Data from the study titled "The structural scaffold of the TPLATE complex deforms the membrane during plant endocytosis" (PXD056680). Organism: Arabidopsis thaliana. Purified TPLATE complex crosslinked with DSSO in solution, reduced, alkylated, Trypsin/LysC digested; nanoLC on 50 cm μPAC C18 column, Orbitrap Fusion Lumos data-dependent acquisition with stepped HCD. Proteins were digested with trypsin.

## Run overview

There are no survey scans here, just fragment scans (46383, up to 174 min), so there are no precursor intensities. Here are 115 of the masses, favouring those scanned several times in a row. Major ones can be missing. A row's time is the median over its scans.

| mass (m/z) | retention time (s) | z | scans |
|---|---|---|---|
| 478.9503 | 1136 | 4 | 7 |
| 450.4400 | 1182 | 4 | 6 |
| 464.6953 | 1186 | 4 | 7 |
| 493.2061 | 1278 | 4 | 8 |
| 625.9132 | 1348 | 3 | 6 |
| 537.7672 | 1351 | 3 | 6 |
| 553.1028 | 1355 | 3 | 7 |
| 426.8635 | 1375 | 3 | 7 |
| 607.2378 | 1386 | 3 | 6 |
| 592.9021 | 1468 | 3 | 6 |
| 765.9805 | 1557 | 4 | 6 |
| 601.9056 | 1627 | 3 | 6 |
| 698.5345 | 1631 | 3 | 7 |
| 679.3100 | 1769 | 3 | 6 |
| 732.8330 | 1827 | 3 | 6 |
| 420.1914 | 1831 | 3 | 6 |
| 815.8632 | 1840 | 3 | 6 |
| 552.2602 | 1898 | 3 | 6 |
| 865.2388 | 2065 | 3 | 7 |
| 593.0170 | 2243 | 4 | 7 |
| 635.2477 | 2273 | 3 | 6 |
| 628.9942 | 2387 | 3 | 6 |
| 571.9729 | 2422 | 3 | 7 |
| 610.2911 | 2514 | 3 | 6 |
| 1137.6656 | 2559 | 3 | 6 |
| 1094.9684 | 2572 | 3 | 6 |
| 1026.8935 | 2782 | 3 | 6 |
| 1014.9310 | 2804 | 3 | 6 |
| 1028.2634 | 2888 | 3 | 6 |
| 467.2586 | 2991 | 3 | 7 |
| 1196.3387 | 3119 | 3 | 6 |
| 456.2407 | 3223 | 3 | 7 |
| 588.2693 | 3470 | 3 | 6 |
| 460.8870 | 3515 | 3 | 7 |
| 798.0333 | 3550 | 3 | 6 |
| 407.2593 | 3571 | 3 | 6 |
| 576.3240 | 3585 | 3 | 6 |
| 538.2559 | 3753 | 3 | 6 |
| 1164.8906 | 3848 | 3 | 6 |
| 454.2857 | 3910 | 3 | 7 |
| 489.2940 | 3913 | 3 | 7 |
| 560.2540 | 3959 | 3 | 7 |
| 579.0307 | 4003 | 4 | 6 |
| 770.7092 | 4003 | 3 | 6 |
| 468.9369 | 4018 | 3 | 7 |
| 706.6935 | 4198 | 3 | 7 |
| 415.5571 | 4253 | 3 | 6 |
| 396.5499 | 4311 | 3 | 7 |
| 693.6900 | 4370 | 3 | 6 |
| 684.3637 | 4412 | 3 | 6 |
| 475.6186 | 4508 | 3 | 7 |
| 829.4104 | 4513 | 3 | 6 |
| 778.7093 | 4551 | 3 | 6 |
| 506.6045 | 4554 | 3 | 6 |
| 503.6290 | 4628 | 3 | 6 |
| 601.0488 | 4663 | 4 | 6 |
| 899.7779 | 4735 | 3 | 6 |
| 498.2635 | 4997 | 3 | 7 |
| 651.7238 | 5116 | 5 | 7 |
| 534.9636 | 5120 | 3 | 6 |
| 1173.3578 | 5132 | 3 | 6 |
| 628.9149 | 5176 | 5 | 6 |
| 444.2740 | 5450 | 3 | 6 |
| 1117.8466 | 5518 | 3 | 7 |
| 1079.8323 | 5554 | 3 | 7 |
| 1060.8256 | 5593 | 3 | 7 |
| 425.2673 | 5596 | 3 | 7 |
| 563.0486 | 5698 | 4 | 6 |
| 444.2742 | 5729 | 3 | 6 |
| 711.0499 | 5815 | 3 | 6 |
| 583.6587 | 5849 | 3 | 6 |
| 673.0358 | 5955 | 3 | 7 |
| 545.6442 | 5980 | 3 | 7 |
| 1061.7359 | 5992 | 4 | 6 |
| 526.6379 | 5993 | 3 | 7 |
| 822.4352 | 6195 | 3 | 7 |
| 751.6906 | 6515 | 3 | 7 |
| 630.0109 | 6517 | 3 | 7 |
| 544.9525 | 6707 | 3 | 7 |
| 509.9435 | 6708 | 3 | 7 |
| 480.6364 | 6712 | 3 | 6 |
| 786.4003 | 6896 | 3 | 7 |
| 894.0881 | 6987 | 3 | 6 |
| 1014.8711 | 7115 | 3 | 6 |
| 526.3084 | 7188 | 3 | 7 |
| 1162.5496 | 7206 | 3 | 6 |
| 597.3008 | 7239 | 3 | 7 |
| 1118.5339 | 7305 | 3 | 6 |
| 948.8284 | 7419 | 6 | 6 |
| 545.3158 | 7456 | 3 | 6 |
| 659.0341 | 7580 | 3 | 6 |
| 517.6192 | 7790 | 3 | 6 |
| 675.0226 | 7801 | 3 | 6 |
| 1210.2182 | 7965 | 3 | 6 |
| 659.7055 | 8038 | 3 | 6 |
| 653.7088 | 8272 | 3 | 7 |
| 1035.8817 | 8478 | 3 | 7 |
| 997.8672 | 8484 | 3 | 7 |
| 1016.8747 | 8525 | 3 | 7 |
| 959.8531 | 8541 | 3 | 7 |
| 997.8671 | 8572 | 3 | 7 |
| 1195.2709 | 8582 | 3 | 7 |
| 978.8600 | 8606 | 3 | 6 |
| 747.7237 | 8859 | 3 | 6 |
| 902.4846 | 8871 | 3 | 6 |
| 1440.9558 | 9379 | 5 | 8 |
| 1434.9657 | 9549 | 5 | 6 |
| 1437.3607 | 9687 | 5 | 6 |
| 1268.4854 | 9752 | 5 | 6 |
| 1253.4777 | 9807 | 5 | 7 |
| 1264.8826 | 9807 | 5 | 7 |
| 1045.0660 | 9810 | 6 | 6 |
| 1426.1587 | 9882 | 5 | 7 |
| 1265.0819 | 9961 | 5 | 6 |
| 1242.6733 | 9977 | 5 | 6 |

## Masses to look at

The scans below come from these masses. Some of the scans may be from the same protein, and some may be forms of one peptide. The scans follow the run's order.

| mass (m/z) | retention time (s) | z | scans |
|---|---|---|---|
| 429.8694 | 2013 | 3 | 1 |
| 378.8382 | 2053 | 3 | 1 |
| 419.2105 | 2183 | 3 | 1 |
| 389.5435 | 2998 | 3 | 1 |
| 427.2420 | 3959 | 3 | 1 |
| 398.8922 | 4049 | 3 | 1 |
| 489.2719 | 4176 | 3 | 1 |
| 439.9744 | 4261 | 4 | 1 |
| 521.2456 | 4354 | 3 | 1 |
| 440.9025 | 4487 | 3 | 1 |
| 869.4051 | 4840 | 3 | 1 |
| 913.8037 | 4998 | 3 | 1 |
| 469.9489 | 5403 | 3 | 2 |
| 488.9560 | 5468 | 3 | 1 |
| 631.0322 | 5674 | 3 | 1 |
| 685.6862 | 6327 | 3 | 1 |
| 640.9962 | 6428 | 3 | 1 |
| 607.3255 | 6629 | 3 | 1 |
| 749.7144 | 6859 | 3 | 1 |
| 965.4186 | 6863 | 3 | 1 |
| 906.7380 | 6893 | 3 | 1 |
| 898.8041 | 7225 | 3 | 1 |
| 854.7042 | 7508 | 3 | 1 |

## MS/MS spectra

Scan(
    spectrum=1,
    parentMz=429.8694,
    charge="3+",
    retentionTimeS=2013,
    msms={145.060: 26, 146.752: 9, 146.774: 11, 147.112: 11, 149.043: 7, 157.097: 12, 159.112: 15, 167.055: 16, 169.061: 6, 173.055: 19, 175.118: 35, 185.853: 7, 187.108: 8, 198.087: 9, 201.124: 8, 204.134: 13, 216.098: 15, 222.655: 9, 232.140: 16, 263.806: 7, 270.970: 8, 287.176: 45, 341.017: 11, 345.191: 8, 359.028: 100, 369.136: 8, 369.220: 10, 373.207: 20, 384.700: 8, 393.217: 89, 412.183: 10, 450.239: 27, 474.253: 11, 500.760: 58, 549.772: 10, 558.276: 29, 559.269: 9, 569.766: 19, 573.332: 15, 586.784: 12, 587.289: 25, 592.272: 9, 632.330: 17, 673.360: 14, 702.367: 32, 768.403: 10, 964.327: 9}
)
Assignments: 145.06: a2, 173.06: b2, 175.12: y1, 198.09: int(TN-H2O), 216.10: int(TN), 222.66: y3 2+, 287.18: y4 2+, 384.70: y6-NH3 2+, 393.22: y6 2+, 450.24: y7 2+, 500.76: y8 2+, 558.28: y9 2+, 586.78: y10 2+, 768.40: y6-NH3
Candidate sequences:
- DGDTNPDEIRR, very strong

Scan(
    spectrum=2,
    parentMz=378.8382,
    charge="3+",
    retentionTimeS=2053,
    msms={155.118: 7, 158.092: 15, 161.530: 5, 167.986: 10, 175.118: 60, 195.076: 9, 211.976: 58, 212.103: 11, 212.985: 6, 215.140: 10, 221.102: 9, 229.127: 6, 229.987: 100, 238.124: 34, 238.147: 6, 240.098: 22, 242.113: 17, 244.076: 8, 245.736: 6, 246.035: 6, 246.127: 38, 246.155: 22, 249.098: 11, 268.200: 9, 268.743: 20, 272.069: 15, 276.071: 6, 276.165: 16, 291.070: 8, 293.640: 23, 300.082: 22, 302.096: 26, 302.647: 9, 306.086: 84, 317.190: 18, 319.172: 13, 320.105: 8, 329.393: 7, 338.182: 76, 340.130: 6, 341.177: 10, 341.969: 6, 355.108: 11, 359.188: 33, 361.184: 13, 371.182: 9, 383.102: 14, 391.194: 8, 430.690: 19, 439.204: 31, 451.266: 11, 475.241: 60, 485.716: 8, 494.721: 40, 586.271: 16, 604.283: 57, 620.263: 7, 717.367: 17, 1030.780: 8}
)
Assignments: 158.09: y1-NH3, 175.12: y1, 238.12: y3 2+, 240.10: b2-H2O, 293.64: y4-H2O 2+, 302.65: y4 2+, 338.18: y2, 359.19: y5 2+, 430.69: y6-NH3 2+, 439.20: y6 2+, 475.24: y3, 494.72: y7-NH3 2+, 586.27: y4-H2O, 604.28: y4, 717.37: y5
Candidate sequences:
- EQC[Carbamidomethyl]LEHYR, very strong

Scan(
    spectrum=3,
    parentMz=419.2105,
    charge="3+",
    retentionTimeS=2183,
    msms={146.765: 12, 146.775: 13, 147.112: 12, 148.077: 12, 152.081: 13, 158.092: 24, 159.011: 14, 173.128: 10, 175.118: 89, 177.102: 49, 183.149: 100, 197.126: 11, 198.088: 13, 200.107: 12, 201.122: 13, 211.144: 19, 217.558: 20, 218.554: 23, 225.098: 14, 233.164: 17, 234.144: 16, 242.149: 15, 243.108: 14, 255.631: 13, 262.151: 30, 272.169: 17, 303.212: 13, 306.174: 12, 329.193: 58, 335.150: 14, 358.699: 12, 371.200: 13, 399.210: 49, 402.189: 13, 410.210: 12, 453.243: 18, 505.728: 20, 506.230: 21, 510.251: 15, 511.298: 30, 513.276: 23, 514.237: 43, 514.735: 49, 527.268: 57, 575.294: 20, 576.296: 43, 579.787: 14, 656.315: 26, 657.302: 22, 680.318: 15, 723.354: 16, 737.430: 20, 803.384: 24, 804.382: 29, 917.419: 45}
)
Assignments: 158.09: y1-NH3, 175.12: y1, 183.15: a2, 200.11: y3 2+, 211.14: b2, 225.10: int(HS), 242.15: int(IQ), 243.11: int(QN), 262.15: y2, 399.21: y3, 402.19: y6 2+, 453.24: b4, 510.25: y4-NH3, 514.24: y8-H2O 2+, 514.74: y8-NH3 2+, 527.27: y4, 579.79: y9 2+, 656.32: y5, 803.38: y6, 917.42: y7
Candidate sequences:
- PIQNFEQHSR, very strong

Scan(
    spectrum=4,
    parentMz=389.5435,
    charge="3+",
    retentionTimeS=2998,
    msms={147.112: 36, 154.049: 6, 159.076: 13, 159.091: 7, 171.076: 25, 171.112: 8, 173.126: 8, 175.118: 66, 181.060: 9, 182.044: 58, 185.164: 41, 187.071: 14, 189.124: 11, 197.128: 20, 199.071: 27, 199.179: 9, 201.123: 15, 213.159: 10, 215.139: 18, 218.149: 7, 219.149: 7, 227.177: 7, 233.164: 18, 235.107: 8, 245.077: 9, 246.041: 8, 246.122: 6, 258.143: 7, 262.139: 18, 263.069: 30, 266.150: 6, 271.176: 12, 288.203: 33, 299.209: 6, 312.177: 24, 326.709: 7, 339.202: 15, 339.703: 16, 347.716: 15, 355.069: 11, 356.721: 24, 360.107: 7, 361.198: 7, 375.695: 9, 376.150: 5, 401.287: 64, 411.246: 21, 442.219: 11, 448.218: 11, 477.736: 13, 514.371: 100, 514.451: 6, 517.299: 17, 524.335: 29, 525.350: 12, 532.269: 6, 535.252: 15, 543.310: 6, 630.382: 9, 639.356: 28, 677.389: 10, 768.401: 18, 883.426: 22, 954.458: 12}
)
Assignments: 175.12: y1, 185.16: a2, 213.16: b2, 312.18: y2, 375.70: y6-H2O 2+, 411.25: y3, 442.22: y7 2+, 477.74: y8 2+, 524.34: y4, 639.36: y5, 768.40: y6, 883.43: y7, 954.46: y8
Candidate sequences:
- IVADEDLVHR, very strong

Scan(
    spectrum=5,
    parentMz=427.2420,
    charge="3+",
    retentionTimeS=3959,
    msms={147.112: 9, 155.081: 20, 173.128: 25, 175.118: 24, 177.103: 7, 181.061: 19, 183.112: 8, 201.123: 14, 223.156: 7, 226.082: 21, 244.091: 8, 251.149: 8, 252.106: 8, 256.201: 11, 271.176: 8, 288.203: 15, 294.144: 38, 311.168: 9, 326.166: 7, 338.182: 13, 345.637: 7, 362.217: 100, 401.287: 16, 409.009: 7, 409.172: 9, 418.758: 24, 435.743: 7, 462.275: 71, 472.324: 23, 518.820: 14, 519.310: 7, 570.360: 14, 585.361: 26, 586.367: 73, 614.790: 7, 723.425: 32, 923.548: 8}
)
Assignments: 173.13: int(IS-CO), 175.12: y1, 183.11: int(IS-H2O), 201.12: int(IS), 223.16: int(LH-CO), 226.08: b2-H2O, 244.09: b2, 251.15: int(LH), 271.18: y2-NH3, 288.20: y2, 338.18: int(SLH), 362.22: y6 2+, 401.29: y3, 418.76: y7 2+, 462.28: y8 2+, 472.32: y4, 518.82: y9 2+, 586.37: y5, 723.43: y6, 923.55: y8
Candidate sequences:
- ENISLHNALLR, very strong

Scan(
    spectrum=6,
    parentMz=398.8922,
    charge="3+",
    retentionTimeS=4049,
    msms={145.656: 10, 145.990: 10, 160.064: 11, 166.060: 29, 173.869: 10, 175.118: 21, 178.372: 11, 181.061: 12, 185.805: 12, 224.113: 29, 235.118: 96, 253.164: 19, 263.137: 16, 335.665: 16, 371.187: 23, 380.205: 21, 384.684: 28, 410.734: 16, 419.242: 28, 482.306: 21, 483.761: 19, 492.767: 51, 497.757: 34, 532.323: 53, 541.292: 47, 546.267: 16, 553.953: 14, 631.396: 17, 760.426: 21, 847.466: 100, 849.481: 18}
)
Assignments: 235.12: int(PH), 263.14: y2, 419.24: y3, 483.76: y8-H2O 2+, 492.77: y8 2+, 532.32: y4, 541.29: y9 2+, 546.27: b5-H2O, 631.40: y5, 760.43: y6, 847.47: y7
Candidate sequences:
- LPHSEVLRPF, very strong

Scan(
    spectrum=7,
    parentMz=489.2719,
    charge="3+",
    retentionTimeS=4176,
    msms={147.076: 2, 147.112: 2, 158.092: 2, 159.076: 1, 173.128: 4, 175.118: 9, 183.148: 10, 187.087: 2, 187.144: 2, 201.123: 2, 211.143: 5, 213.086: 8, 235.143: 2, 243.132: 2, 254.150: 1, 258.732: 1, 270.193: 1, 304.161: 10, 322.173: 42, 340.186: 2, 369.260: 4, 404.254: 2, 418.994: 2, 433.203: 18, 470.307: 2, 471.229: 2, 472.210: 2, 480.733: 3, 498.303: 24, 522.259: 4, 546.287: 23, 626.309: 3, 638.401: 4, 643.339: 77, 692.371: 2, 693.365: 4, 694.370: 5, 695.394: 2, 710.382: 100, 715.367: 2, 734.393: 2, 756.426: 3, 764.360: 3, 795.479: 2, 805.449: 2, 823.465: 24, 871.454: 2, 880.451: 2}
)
Assignments: 158.09: y1-NH3, 175.12: y1, 183.15: int(LP-CO), 211.14: int(LP), 213.09: int(PD), 243.13: int(IE), 270.19: b2, 304.16: y2, 322.17: y5 2+, 340.19: int(PIE), 369.26: b3, 433.20: y3, 470.31: a4, 498.30: b4, 546.29: y4, 626.31: y5-NH3, 643.34: y5, 692.37: b6-H2O, 710.38: b6, 756.43: y6, 805.45: b7-H2O, 823.47: b7, 871.45: y7
Candidate sequences:
- RLVEPDLPIEER, very strong

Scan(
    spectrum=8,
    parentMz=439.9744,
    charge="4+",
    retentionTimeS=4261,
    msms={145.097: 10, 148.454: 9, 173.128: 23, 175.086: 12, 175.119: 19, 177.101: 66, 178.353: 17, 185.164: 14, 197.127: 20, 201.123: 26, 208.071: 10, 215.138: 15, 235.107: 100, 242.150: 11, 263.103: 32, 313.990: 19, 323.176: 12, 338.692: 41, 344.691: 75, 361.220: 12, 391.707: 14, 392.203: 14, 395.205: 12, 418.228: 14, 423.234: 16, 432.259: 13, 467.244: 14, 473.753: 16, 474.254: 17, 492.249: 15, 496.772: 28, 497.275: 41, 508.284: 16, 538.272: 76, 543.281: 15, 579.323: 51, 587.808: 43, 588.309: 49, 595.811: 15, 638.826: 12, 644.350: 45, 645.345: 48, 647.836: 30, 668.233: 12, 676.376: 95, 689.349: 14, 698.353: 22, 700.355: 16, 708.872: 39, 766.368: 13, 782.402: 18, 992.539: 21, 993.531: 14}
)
Assignments: 175.12: y1, 235.11: a2, 263.10: b2, 323.18: y5 2+, 391.71: y6 2+, 395.21: y3, 496.77: y8 2+, 508.28: y4, 595.81: y10-NH3 2+, 638.83: y11-H2O 2+, 645.35: y5, 647.84: y11 2+, 689.35: y12-H2O 2+, 698.35: y12 2+, 782.40: y6, 992.54: y8
Candidate sequences:
- DFVTSNTPLHHLGYR, very strong

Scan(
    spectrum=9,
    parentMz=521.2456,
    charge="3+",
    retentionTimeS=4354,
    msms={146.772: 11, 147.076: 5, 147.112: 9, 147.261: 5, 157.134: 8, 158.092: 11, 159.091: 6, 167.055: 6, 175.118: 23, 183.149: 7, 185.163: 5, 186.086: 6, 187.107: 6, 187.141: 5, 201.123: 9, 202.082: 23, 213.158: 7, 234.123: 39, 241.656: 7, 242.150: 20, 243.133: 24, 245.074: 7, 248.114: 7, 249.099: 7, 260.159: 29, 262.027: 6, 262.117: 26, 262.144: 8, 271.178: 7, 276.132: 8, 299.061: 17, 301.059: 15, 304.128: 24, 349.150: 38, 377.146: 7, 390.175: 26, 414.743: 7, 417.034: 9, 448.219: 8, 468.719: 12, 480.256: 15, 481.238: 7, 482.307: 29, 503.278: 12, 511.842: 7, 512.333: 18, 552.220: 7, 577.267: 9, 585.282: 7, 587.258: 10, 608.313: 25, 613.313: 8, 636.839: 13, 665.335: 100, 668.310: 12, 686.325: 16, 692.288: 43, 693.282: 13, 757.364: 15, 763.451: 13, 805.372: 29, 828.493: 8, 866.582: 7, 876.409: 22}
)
Assignments: 147.11: y1, 159.09: immonium W, 248.11: b2-H2O, 249.10: b2-NH3, 448.22: y3, 577.27: y4, 587.26: b5, 668.31: b6-H2O, 686.33: b6, 692.29: y5, 757.36: b7, 805.37: y6, 876.41: y7
Candidate sequences:
- QHFSSVALDEWDK, very strong

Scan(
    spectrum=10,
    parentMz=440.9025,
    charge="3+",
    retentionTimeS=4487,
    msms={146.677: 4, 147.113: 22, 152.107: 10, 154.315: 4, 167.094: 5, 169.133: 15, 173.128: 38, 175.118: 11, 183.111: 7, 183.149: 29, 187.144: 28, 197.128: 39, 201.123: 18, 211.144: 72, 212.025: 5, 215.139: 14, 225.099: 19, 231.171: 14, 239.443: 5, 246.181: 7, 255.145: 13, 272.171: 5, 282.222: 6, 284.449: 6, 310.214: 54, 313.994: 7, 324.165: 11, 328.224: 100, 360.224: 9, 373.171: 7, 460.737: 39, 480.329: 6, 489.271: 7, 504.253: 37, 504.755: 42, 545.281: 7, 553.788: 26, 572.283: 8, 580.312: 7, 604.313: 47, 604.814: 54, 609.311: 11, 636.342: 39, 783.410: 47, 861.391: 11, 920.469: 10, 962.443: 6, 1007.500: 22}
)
Assignments: 147.11: y1, 187.14: a2, 197.13: b2-H2O, 215.14: b2, 246.18: y2, 360.22: y3, 460.74: y7 2+, 489.27: y4, 504.25: y8 2+, 504.76: y8 2+ M+1, 545.28: y9-NH3 2+, 553.79: y9 2+, 604.31: y10 2+, 604.81: y10 2+ M+1, 636.34: y5, 783.41: y6, 920.47: y7, 1007.50: y8
Candidate sequences:
- LTVSHFFENVK, very strong

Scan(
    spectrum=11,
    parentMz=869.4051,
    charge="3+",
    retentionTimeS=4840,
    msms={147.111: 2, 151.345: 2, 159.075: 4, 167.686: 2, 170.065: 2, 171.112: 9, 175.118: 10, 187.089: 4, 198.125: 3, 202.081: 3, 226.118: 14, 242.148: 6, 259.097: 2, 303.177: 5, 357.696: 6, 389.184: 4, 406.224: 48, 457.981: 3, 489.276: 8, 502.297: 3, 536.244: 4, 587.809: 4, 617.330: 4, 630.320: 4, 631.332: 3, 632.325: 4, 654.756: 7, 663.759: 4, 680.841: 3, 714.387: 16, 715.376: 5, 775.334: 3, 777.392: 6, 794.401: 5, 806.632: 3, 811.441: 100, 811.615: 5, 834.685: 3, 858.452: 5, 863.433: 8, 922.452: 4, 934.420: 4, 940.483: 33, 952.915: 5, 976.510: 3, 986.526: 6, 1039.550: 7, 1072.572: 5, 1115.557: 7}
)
Assignments: 171.11: b2, 175.12: y1, 198.13: int(PQ-CO), 202.08: int(NS), 226.12: int(PQ), 242.15: b3, 303.18: y2, 357.70: y6 2+, 389.18: int(PQY), 406.22: y7 2+, 489.28: y4, 617.33: y5, 630.32: b6, 714.39: y6, 777.39: b7, 811.44: y7, 940.48: y8, 1039.55: y9
Candidate sequences:
- GIAPQYFSEEDENSVEPPQSVQR, very strong

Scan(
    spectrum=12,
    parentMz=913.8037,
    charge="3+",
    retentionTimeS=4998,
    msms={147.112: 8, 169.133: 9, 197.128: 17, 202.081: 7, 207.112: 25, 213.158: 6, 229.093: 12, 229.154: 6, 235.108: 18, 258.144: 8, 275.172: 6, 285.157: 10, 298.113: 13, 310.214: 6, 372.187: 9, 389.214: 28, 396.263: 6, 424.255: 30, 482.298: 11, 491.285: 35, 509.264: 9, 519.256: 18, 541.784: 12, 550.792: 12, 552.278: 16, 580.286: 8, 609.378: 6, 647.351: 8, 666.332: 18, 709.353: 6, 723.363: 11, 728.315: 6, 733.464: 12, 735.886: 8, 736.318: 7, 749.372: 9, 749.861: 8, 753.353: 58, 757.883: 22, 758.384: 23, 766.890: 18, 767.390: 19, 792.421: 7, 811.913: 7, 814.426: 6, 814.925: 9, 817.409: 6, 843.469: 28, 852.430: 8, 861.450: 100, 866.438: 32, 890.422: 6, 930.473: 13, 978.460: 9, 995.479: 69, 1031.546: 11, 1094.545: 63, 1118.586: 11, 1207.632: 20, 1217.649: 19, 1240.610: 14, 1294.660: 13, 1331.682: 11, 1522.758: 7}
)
Assignments: 147.11: y1, 169.13: int(PV-CO), 197.13: int(PV), 202.08: int(NS), 207.11: a2, 213.16: int(LV), 229.09: int(NN), 235.11: b2, 258.14: y2-NH3, 275.17: y2, 285.16: int(GGK[Acetyl]), 372.19: y3-NH3, 389.21: y3, 396.26: int(K[Acetyl]KP), 519.26: b5, 550.79: b11-H2O 2+, 552.28: y4, 647.35: b6, 723.36: b14 2+, 736.32: y6-NH3, 753.35: y6, 757.88: b15-H2O 2+, 758.38: b15-NH3 2+, 766.89: b15 2+, 767.39: b15 2+ M+1, 814.43: b16-H2O 2+, 814.93: b16-NH3 2+, 843.47: b8, 866.44: y7, 978.46: y8-NH3, 995.48: y8, 1031.55: b10, 1094.55: y9, 1118.59: b11, 1207.63: y10, 1217.65: b12, 1294.66: y11, 1331.68: b13, 1522.76: y13
Candidate sequences:
- SFGGK[Acetyl]KPVSTSVNNSLVELSNYNQK, moderate
- SFGGKK[Acetyl]PVSTSVNNSLVELSNYNQK, very weak

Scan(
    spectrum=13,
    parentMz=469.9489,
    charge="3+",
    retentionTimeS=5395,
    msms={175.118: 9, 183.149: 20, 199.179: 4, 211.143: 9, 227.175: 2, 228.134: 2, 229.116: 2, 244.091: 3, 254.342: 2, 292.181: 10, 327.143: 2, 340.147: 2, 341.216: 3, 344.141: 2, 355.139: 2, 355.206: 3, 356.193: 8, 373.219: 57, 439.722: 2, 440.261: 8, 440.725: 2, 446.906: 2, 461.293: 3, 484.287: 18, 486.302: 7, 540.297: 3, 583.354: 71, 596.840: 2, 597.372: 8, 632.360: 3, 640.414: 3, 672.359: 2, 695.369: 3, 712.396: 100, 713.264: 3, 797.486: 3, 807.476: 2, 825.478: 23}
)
Assignments: 175.12: y1, 183.15: int(LP-CO), 211.14: int(LP), 229.12: int(DL), 292.18: y5 2+, 355.21: y3-H2O, 356.19: y3-NH3, 373.22: y3, 484.29: b4, 486.30: y4, 583.35: y5, 597.37: b5, 695.37: b6-NH3, 712.40: b6, 797.49: a7, 807.48: b7-H2O, 825.48: b7
Candidate sequences:
- RLVDLDLPIPTR, very strong

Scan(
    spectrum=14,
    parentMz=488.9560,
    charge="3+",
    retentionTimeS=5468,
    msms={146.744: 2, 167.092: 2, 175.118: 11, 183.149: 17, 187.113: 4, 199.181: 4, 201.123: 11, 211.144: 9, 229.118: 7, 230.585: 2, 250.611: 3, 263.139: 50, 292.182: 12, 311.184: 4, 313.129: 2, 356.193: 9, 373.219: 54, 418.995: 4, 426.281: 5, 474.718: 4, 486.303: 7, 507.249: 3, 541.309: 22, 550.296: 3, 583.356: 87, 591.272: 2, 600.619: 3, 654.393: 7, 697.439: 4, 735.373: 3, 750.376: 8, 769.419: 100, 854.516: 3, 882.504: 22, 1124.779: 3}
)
Compared with scan 13, the neutral mass is about 57.02 Da heavier. Shared peaks include that scan's y1, y3, y4, y5 and y5 2+. Shifted by that mass: scan 13's b4 to 541.31, b5 to 654.39, b6 to 769.42, b7 to 882.50.
Assignments: 175.12: y1, 183.15: int(LP-CO), 187.11: y3 2+, 201.12: int(DL-CO), 211.14: int(LP), 229.12: int(DL), 292.18: y5 2+, 356.19: y3-NH3, 373.22: y3, 426.28: b3, 486.30: y4, 541.31: b4, 583.36: y5, 654.39: b5, 769.42: b6, 882.50: b7
Candidate sequences:
- [Carbamidomethyl]-RLVDLDLPIPTR, moderate

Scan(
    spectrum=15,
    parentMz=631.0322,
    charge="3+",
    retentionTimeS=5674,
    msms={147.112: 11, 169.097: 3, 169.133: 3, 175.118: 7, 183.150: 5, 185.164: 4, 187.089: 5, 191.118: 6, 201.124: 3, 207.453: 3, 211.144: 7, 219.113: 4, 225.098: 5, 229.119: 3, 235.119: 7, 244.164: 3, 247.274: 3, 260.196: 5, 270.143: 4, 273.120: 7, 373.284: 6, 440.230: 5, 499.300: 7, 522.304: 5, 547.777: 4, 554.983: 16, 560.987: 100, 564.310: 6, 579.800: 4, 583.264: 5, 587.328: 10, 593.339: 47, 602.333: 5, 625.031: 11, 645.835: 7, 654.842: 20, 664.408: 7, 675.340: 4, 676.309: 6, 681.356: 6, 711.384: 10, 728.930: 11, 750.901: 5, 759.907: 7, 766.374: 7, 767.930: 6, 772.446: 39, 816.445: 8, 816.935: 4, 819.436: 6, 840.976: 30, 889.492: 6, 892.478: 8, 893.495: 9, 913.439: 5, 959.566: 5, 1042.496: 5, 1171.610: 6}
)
Against scan 6, the neutral mass is about 696.42 Da heavier. Moved by the same mass, divided by the ion's charge: that scan's y2 to 959.57 (y8 here), y8 2+ to 840.98 (y14 2+ here), y9 2+ to 889.49 (y15 2+ here).
Assignments: 147.11: y1, 183.15: a2, 211.14: b2, 260.20: y2, 373.28: y3, 560.99: y14 3+, 593.34: y15 3+, 625.03: precursor-H2O 3+, 664.41: y11 2+, 728.93: y12 2+, 750.90: b13-H2O 2+, 759.91: b13 2+, 772.45: y13 2+, 816.45: b14 2+, 840.98: y14 2+, 889.49: y15 2+, 959.57: y8
Candidate sequences:
- LPHSEVLRPFVQDLLK, very strong

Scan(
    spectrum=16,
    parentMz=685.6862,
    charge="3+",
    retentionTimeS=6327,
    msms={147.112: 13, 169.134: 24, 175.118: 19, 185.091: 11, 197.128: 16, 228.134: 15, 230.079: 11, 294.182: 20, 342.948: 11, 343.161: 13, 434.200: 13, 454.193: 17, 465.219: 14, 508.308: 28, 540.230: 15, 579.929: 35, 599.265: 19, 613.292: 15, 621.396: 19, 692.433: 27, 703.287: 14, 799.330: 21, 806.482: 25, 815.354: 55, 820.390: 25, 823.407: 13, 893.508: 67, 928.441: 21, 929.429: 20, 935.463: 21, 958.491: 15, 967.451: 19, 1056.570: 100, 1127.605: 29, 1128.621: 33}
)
Assignments: 147.11: y1, 228.13: b2, 230.08: int(ND), 294.18: y2, 343.16: b3, 508.31: y4, 621.40: y5, 692.43: y6, 806.48: y7, 815.35: b8, 893.51: y8, 928.44: b9, 1056.57: y9, 1127.61: y10
Candidate sequences:
- LNDTEGANLAYSNAITLFK, very strong

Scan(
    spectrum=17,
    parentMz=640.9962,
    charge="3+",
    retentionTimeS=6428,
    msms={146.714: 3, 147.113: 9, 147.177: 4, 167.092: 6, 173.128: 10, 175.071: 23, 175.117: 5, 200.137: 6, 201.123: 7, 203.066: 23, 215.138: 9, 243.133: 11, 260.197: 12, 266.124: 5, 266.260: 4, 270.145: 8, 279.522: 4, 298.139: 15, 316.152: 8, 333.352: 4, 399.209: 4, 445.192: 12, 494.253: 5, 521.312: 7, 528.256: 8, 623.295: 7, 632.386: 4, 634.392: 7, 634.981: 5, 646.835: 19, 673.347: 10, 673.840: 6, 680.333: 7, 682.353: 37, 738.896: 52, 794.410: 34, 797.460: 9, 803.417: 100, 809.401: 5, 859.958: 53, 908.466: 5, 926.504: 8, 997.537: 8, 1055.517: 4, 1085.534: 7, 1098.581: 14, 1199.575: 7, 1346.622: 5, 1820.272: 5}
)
Assignments: 147.11: y1, 173.13: int(SL-CO), 175.07: a2, 201.12: int(SL), 203.07: b2, 215.14: int(LE-CO), 243.13: int(LE), 260.20: y2, 266.12: int(AH[Carbamidomethyl]), 298.14: b3-H2O, 316.15: b3, 445.19: b4, 521.31: y4, 634.39: y5, 646.84: y10 2+, 673.35: y11-H2O 2+, 673.84: y11-NH3 2+, 682.35: y11 2+, 738.90: y12 2+, 794.41: y13-H2O 2+, 797.46: y6, 803.42: y13 2+, 859.96: y14 2+, 926.50: y7, 997.54: y8, 1098.58: y9
Candidate sequences:
- DSLEIAH[Carbamidomethyl]TAEYLNFLK, strong

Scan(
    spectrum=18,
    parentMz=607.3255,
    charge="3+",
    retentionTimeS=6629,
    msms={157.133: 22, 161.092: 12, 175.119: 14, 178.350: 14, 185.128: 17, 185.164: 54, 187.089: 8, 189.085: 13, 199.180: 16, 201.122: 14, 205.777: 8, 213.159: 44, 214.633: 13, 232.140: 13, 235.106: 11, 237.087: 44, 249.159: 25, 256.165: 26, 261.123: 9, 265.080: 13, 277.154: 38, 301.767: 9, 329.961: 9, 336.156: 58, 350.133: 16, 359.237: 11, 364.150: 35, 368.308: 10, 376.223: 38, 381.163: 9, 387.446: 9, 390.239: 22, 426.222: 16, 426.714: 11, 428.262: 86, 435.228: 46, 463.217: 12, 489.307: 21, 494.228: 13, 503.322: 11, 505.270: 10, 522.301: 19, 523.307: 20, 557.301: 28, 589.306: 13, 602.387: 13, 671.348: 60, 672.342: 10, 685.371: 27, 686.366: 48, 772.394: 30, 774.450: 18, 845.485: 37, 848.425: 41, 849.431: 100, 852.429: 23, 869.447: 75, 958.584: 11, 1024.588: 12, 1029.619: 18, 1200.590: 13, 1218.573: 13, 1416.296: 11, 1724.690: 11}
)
Assignments: 175.12: y1, 185.16: a2, 213.16: b2, 214.63: y4 2+, 232.14: y2, 350.13: int(SFD), 376.22: b3, 390.24: int(LYL), 426.22: y8-H2O 2+, 426.71: y8-NH3 2+, 428.26: y4, 435.23: y8 2+, 463.22: int(LSFD), 489.31: b4, 503.32: int(LYLL), 557.30: y5, 602.39: b5, 671.35: y6, 772.39: y7, 852.43: y8-NH3, 869.45: y8, 1218.57: y11
Candidate sequences:
- VLYLLSFDPTNEPVGR, very strong

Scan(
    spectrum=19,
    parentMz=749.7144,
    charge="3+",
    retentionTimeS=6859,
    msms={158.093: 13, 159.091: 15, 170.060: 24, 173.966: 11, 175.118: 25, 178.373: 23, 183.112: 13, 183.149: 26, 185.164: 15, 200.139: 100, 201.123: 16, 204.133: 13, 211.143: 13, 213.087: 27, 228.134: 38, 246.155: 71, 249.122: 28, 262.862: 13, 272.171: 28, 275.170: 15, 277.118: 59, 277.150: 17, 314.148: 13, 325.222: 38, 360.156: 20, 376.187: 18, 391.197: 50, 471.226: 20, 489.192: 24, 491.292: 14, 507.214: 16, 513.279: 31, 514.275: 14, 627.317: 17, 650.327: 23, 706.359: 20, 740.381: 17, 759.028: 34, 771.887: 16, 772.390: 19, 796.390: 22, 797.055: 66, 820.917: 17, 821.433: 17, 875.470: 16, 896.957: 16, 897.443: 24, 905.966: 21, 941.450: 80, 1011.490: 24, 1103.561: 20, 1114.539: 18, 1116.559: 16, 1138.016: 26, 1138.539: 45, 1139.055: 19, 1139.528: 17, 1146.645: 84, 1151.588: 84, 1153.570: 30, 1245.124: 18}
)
Assignments: 200.14: a2, 204.13: y2, 228.13: b2, 275.17: y3, 391.20: b3, 471.23: y9 2+, 771.89: y14 2+, 772.39: y14 2+ M+1, 941.45: y9, 1151.59: y11
Candidate sequences:
- NIYLNSPFFPLPDMSHVAGK, strong

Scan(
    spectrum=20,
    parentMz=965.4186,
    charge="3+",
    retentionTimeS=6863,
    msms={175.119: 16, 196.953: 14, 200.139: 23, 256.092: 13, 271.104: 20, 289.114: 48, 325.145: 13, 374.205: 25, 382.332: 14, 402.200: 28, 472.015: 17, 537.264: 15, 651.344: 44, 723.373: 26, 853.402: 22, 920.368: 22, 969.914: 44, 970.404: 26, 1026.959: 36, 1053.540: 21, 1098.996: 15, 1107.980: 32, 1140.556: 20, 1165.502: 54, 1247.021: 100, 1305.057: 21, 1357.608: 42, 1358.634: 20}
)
Assignments: 175.12: y1, 271.10: b3-H2O, 289.11: b3, 374.21: a4, 402.20: b4, 651.34: y5, 853.40: y7, 920.37: y16 2+, 969.91: y17 2+, 1053.54: y9, 1099.00: y19-H2O 2+, 1107.98: y19 2+, 1140.56: y10, 1165.50: y20 2+, 1247.02: y21 2+, 1357.61: y12
Candidate sequences:
- SSNIYDYLVDDDHGC[Carbamidomethyl]SSISDFLSER, very strong

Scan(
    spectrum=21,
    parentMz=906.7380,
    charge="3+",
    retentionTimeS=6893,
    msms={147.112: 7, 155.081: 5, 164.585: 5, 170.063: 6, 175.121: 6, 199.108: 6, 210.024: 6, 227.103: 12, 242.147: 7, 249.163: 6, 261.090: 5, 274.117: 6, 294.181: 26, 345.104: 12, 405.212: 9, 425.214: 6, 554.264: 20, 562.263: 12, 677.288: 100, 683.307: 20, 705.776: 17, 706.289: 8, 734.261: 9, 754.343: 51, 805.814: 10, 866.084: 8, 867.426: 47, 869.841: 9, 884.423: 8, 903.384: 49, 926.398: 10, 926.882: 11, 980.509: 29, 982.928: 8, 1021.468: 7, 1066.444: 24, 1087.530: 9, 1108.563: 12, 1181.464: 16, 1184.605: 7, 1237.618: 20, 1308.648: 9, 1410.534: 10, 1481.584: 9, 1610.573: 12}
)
Assignments: 147.11: y1, 199.11: int(PE-CO), 227.10: int(PE), 242.15: int(QL), 261.09: int(EM), 294.18: y2, 345.10: int(DND), 405.21: y3-H2O, 425.21: y7-H2O 2+, 554.26: y4, 562.26: b4, 677.29: b5, 683.31: y5, 705.78: b11 2+, 734.26: int(PEYDND), 754.34: y6, 805.81: b13 2+, 867.43: y7, 869.84: b14 2+, 903.38: b7, 926.40: b15 2+, 980.51: y8, 982.93: b16 2+, 1021.47: y17 2+, 1066.44: b8, 1108.56: y9, 1181.46: b9, 1237.62: y10, 1308.65: y11, 1410.53: b11, 1481.58: b12
Candidate sequences:
- REEFDPEYDNDAEQLLAEMEFK, very strong

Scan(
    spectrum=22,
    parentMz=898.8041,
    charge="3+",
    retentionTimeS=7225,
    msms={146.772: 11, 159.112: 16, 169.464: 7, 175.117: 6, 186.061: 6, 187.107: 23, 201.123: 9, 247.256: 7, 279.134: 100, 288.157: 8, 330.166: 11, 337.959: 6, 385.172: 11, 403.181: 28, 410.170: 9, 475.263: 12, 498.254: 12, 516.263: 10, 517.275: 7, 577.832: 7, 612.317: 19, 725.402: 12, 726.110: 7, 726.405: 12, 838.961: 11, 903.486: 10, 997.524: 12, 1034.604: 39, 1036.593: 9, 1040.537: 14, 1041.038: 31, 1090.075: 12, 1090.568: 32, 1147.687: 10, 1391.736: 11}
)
Assignments: 159.11: a2, 175.12: y1, 187.11: b2, 201.12: int(VT), 288.16: b3, 330.17: int(TDI), 385.17: b4-H2O, 403.18: b4, 475.26: y4, 498.25: b5-H2O, 516.26: b5, 612.32: y5, 725.40: y6, 1034.60: y9, 1040.54: y19 2+, 1041.04: y19 2+ M+1, 1090.08: y20 2+, 1147.69: y10
Candidate sequences:
- SVTDIVSSTEGNLEDLPLVLHSVNR, strong

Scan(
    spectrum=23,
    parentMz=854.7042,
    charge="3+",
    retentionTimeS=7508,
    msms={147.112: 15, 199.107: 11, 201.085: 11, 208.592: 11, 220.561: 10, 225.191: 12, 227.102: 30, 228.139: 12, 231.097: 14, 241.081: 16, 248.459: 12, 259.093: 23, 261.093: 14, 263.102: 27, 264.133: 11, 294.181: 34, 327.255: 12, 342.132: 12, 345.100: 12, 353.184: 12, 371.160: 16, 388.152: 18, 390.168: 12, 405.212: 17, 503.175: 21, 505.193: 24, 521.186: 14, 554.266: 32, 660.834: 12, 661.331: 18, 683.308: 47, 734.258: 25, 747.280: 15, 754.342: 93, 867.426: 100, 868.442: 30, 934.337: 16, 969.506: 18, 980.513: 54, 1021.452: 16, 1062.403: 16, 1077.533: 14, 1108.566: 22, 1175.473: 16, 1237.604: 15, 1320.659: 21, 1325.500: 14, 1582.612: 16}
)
Against scan 21, the neutral mass is about 156.10 Da lighter. Shared peaks include scan 21's y4, y5, y6, y7, y8, y9, y10 and y17 2+. Shifted by that mass: scan 21's b5 to 521.19 (b4 here), b7 to 747.28 (b6 here), b12 to 1325.50 (b11 here).
Assignments: 147.11: y1, 199.11: int(PE-CO), 201.09: int(AE), 227.10: int(PE), 231.10: a2, 241.08: b2-H2O, 259.09: b2, 263.10: int(FD), 294.18: y2, 342.13: int(DPE), 345.10: int(DND), 388.15: b3-H2O, 390.17: int(PEY), 405.21: y3-H2O, 503.18: b4-H2O, 505.19: int(DPEY), 521.19: b4, 554.27: y4, 683.31: y5, 734.26: int(PEYDND), 747.28: b6, 754.34: y6, 867.43: y7, 980.51: y8, 1021.45: y17 2+, 1108.57: y9, 1237.60: y10, 1325.50: b11
Candidate sequences:
- EEFDPEYDNDAEQLLAEMEFK, very strong

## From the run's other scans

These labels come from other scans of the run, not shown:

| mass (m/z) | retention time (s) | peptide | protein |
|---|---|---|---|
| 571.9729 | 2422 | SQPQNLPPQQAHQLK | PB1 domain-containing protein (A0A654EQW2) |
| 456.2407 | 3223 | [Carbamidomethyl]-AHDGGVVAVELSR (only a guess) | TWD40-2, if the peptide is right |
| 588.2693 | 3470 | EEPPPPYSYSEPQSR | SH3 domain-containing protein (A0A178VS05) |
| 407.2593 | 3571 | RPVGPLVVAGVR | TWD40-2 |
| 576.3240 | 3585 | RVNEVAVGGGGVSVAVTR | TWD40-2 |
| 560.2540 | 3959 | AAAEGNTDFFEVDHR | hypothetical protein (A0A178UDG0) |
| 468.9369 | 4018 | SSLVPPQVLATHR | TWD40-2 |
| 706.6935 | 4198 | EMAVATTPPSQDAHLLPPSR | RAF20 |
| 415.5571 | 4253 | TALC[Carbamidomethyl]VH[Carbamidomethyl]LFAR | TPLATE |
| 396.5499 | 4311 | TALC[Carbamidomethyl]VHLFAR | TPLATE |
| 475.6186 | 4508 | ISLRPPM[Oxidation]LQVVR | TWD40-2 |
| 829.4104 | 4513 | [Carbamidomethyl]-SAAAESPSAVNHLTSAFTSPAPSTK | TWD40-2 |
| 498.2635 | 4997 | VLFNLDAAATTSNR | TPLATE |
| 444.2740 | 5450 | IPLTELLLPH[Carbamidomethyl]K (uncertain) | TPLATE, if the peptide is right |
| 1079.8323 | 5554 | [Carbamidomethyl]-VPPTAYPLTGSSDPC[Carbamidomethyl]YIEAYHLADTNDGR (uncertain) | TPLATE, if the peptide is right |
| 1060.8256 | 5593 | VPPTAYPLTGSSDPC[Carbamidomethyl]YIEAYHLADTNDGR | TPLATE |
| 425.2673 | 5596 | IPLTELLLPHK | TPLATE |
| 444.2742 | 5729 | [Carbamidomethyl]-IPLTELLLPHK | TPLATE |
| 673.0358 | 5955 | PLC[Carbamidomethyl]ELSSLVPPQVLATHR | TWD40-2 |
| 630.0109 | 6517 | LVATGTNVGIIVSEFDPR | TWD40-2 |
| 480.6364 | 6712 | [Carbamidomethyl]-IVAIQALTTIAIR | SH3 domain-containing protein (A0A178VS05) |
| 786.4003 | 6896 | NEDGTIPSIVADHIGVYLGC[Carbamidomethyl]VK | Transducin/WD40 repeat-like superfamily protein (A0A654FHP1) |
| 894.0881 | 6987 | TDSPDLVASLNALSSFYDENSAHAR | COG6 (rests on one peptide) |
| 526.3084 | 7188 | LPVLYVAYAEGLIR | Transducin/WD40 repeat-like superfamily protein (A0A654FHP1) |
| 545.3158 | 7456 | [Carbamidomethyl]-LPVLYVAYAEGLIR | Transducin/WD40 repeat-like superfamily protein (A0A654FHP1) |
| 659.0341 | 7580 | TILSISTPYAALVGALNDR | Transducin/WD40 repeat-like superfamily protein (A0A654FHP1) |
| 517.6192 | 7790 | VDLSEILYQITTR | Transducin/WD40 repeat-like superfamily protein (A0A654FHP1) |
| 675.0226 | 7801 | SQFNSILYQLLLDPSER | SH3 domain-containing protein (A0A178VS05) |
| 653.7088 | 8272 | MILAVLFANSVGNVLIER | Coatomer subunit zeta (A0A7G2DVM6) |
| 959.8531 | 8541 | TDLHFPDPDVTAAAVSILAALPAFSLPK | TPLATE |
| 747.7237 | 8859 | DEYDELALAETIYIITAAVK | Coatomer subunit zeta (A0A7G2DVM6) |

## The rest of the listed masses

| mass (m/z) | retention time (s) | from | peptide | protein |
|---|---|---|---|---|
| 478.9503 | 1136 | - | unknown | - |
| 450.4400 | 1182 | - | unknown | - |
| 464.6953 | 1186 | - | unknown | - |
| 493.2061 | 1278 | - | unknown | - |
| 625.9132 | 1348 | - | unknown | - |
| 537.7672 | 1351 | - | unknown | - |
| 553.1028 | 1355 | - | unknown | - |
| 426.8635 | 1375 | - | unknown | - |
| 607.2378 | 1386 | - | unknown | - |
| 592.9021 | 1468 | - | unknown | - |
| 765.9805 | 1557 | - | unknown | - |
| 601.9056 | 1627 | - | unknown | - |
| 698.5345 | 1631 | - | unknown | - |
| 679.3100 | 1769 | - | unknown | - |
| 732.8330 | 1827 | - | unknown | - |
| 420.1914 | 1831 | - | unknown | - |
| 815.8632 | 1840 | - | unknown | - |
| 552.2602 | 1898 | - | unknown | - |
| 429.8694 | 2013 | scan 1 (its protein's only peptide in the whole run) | DGDTNPDEIRR | PTAC10 (rests on one peptide) |
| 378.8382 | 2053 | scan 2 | EQC[Carbamidomethyl]LEHYR | ADA2B |
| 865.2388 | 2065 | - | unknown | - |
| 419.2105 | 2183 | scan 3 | PIQNFEQHSR | TRA1A |
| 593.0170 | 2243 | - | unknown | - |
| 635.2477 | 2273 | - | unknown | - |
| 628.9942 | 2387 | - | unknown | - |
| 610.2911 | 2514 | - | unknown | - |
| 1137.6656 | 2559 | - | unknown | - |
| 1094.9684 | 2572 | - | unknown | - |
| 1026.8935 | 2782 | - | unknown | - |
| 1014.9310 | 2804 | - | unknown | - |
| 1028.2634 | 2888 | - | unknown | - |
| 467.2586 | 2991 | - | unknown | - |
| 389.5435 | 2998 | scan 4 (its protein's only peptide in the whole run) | IVADEDLVHR | UBA2B (rests on one peptide) |
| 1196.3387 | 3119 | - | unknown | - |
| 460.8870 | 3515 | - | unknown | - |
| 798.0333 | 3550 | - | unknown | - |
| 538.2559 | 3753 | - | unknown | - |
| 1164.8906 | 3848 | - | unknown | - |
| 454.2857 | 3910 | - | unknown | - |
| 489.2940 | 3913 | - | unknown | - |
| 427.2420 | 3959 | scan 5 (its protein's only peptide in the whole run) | ENISLHNALLR | Transcriptional regulator of RNA polII, SAGA, subunit (A0MFR8) (rests on one peptide) |
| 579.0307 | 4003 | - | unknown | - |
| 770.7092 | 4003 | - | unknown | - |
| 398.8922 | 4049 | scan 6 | LPHSEVLRPF | TRA1A |
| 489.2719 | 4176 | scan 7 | RLVEPDLPIEER | a variant or close relative of TRA1A |
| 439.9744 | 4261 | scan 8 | DFVTSNTPLHHLGYR | a variant or close relative of TRA1A |
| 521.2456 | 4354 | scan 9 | QHFSSVALDEWDK | a variant or close relative of TRA1A |
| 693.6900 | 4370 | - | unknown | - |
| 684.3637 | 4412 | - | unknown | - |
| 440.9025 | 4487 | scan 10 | LTVSHFFENVK | a variant or close relative of TRA1A |
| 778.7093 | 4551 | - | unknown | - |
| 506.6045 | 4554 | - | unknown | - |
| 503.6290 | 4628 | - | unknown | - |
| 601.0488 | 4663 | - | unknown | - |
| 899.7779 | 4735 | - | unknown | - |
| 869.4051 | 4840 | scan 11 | GIAPQYFSEEDENSVEPPQSVQR | a variant or close relative of TRA1A |
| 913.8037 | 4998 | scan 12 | SFGGK[Acetyl]KPVSTSVNNSLVELSNYNQK (site uncertain) | ADA2B |
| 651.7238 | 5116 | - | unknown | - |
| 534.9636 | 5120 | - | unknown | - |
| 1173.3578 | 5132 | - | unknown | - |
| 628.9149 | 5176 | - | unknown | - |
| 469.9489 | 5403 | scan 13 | RLVDLDLPIPTR | TRA1A |
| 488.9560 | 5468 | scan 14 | [Carbamidomethyl]-RLVDLDLPIPTR (uncertain) | TRA1A, if the peptide is right |
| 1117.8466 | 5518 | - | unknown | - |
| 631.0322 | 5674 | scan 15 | LPHSEVLRPFVQDLLK | TRA1A |
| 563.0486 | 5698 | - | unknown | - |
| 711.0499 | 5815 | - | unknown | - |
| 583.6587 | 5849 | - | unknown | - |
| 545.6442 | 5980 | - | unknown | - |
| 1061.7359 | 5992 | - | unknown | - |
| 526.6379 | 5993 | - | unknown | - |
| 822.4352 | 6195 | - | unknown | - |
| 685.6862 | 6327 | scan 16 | LNDTEGANLAYSNAITLFK | a variant or close relative of TRA1A |
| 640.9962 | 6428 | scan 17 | DSLEIAH[Carbamidomethyl]TAEYLNFLK | TRA1A |
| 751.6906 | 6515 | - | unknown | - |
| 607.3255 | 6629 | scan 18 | VLYLLSFDPTNEPVGR | a variant or close relative of TRA1A |
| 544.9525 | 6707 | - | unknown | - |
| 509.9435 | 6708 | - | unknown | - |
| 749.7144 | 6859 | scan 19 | NIYLNSPFFPLPDMSHVAGK | ADA2B |
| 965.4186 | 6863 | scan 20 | SSNIYDYLVDDDHGC[Carbamidomethyl]SSISDFLSER | VIR |
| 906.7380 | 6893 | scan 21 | REEFDPEYDNDAEQLLAEMEFK | ADA2B |
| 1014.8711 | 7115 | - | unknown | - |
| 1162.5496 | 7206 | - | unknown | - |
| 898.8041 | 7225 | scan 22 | SVTDIVSSTEGNLEDLPLVLHSVNR | VIR |
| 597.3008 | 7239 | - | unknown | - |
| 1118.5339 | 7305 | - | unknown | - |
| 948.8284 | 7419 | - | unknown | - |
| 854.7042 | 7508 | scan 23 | EEFDPEYDNDAEQLLAEMEFK | ADA2B |
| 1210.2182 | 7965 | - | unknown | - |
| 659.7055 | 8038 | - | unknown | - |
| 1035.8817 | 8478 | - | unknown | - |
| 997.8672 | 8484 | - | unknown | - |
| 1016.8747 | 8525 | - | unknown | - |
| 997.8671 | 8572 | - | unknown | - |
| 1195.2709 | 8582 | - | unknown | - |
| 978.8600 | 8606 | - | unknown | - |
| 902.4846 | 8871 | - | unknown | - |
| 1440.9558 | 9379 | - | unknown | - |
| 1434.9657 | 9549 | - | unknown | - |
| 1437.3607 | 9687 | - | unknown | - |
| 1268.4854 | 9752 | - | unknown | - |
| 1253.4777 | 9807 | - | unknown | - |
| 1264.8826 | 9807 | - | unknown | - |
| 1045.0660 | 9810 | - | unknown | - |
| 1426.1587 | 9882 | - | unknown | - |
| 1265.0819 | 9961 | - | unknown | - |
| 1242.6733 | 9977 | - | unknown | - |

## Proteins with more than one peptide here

- Scans 2, 12, 19, 21 and 23: 5 peptides of Transcriptional adapter ADA2b (ADA2B, Q9ATB4). These scans cover residues 138-165 and 212-258 of its 487 residues.
- Scans 3, 6, 7, 8, 9, 10, 11, 13, 15, 16, 17 and 18: 12 peptides of Phosphatidylinositol 3-and 4-kinase family protein with FAT domain-containing protein (TRA1A, F4IPJ1) or of its close relatives. Scan 14 may belong here too.
- Scans 20 and 22: 2 peptides of Protein virilizer homolog (VIR, F4J8G7). These scans cover residues 135-159 and 894-918 of its 2138 residues.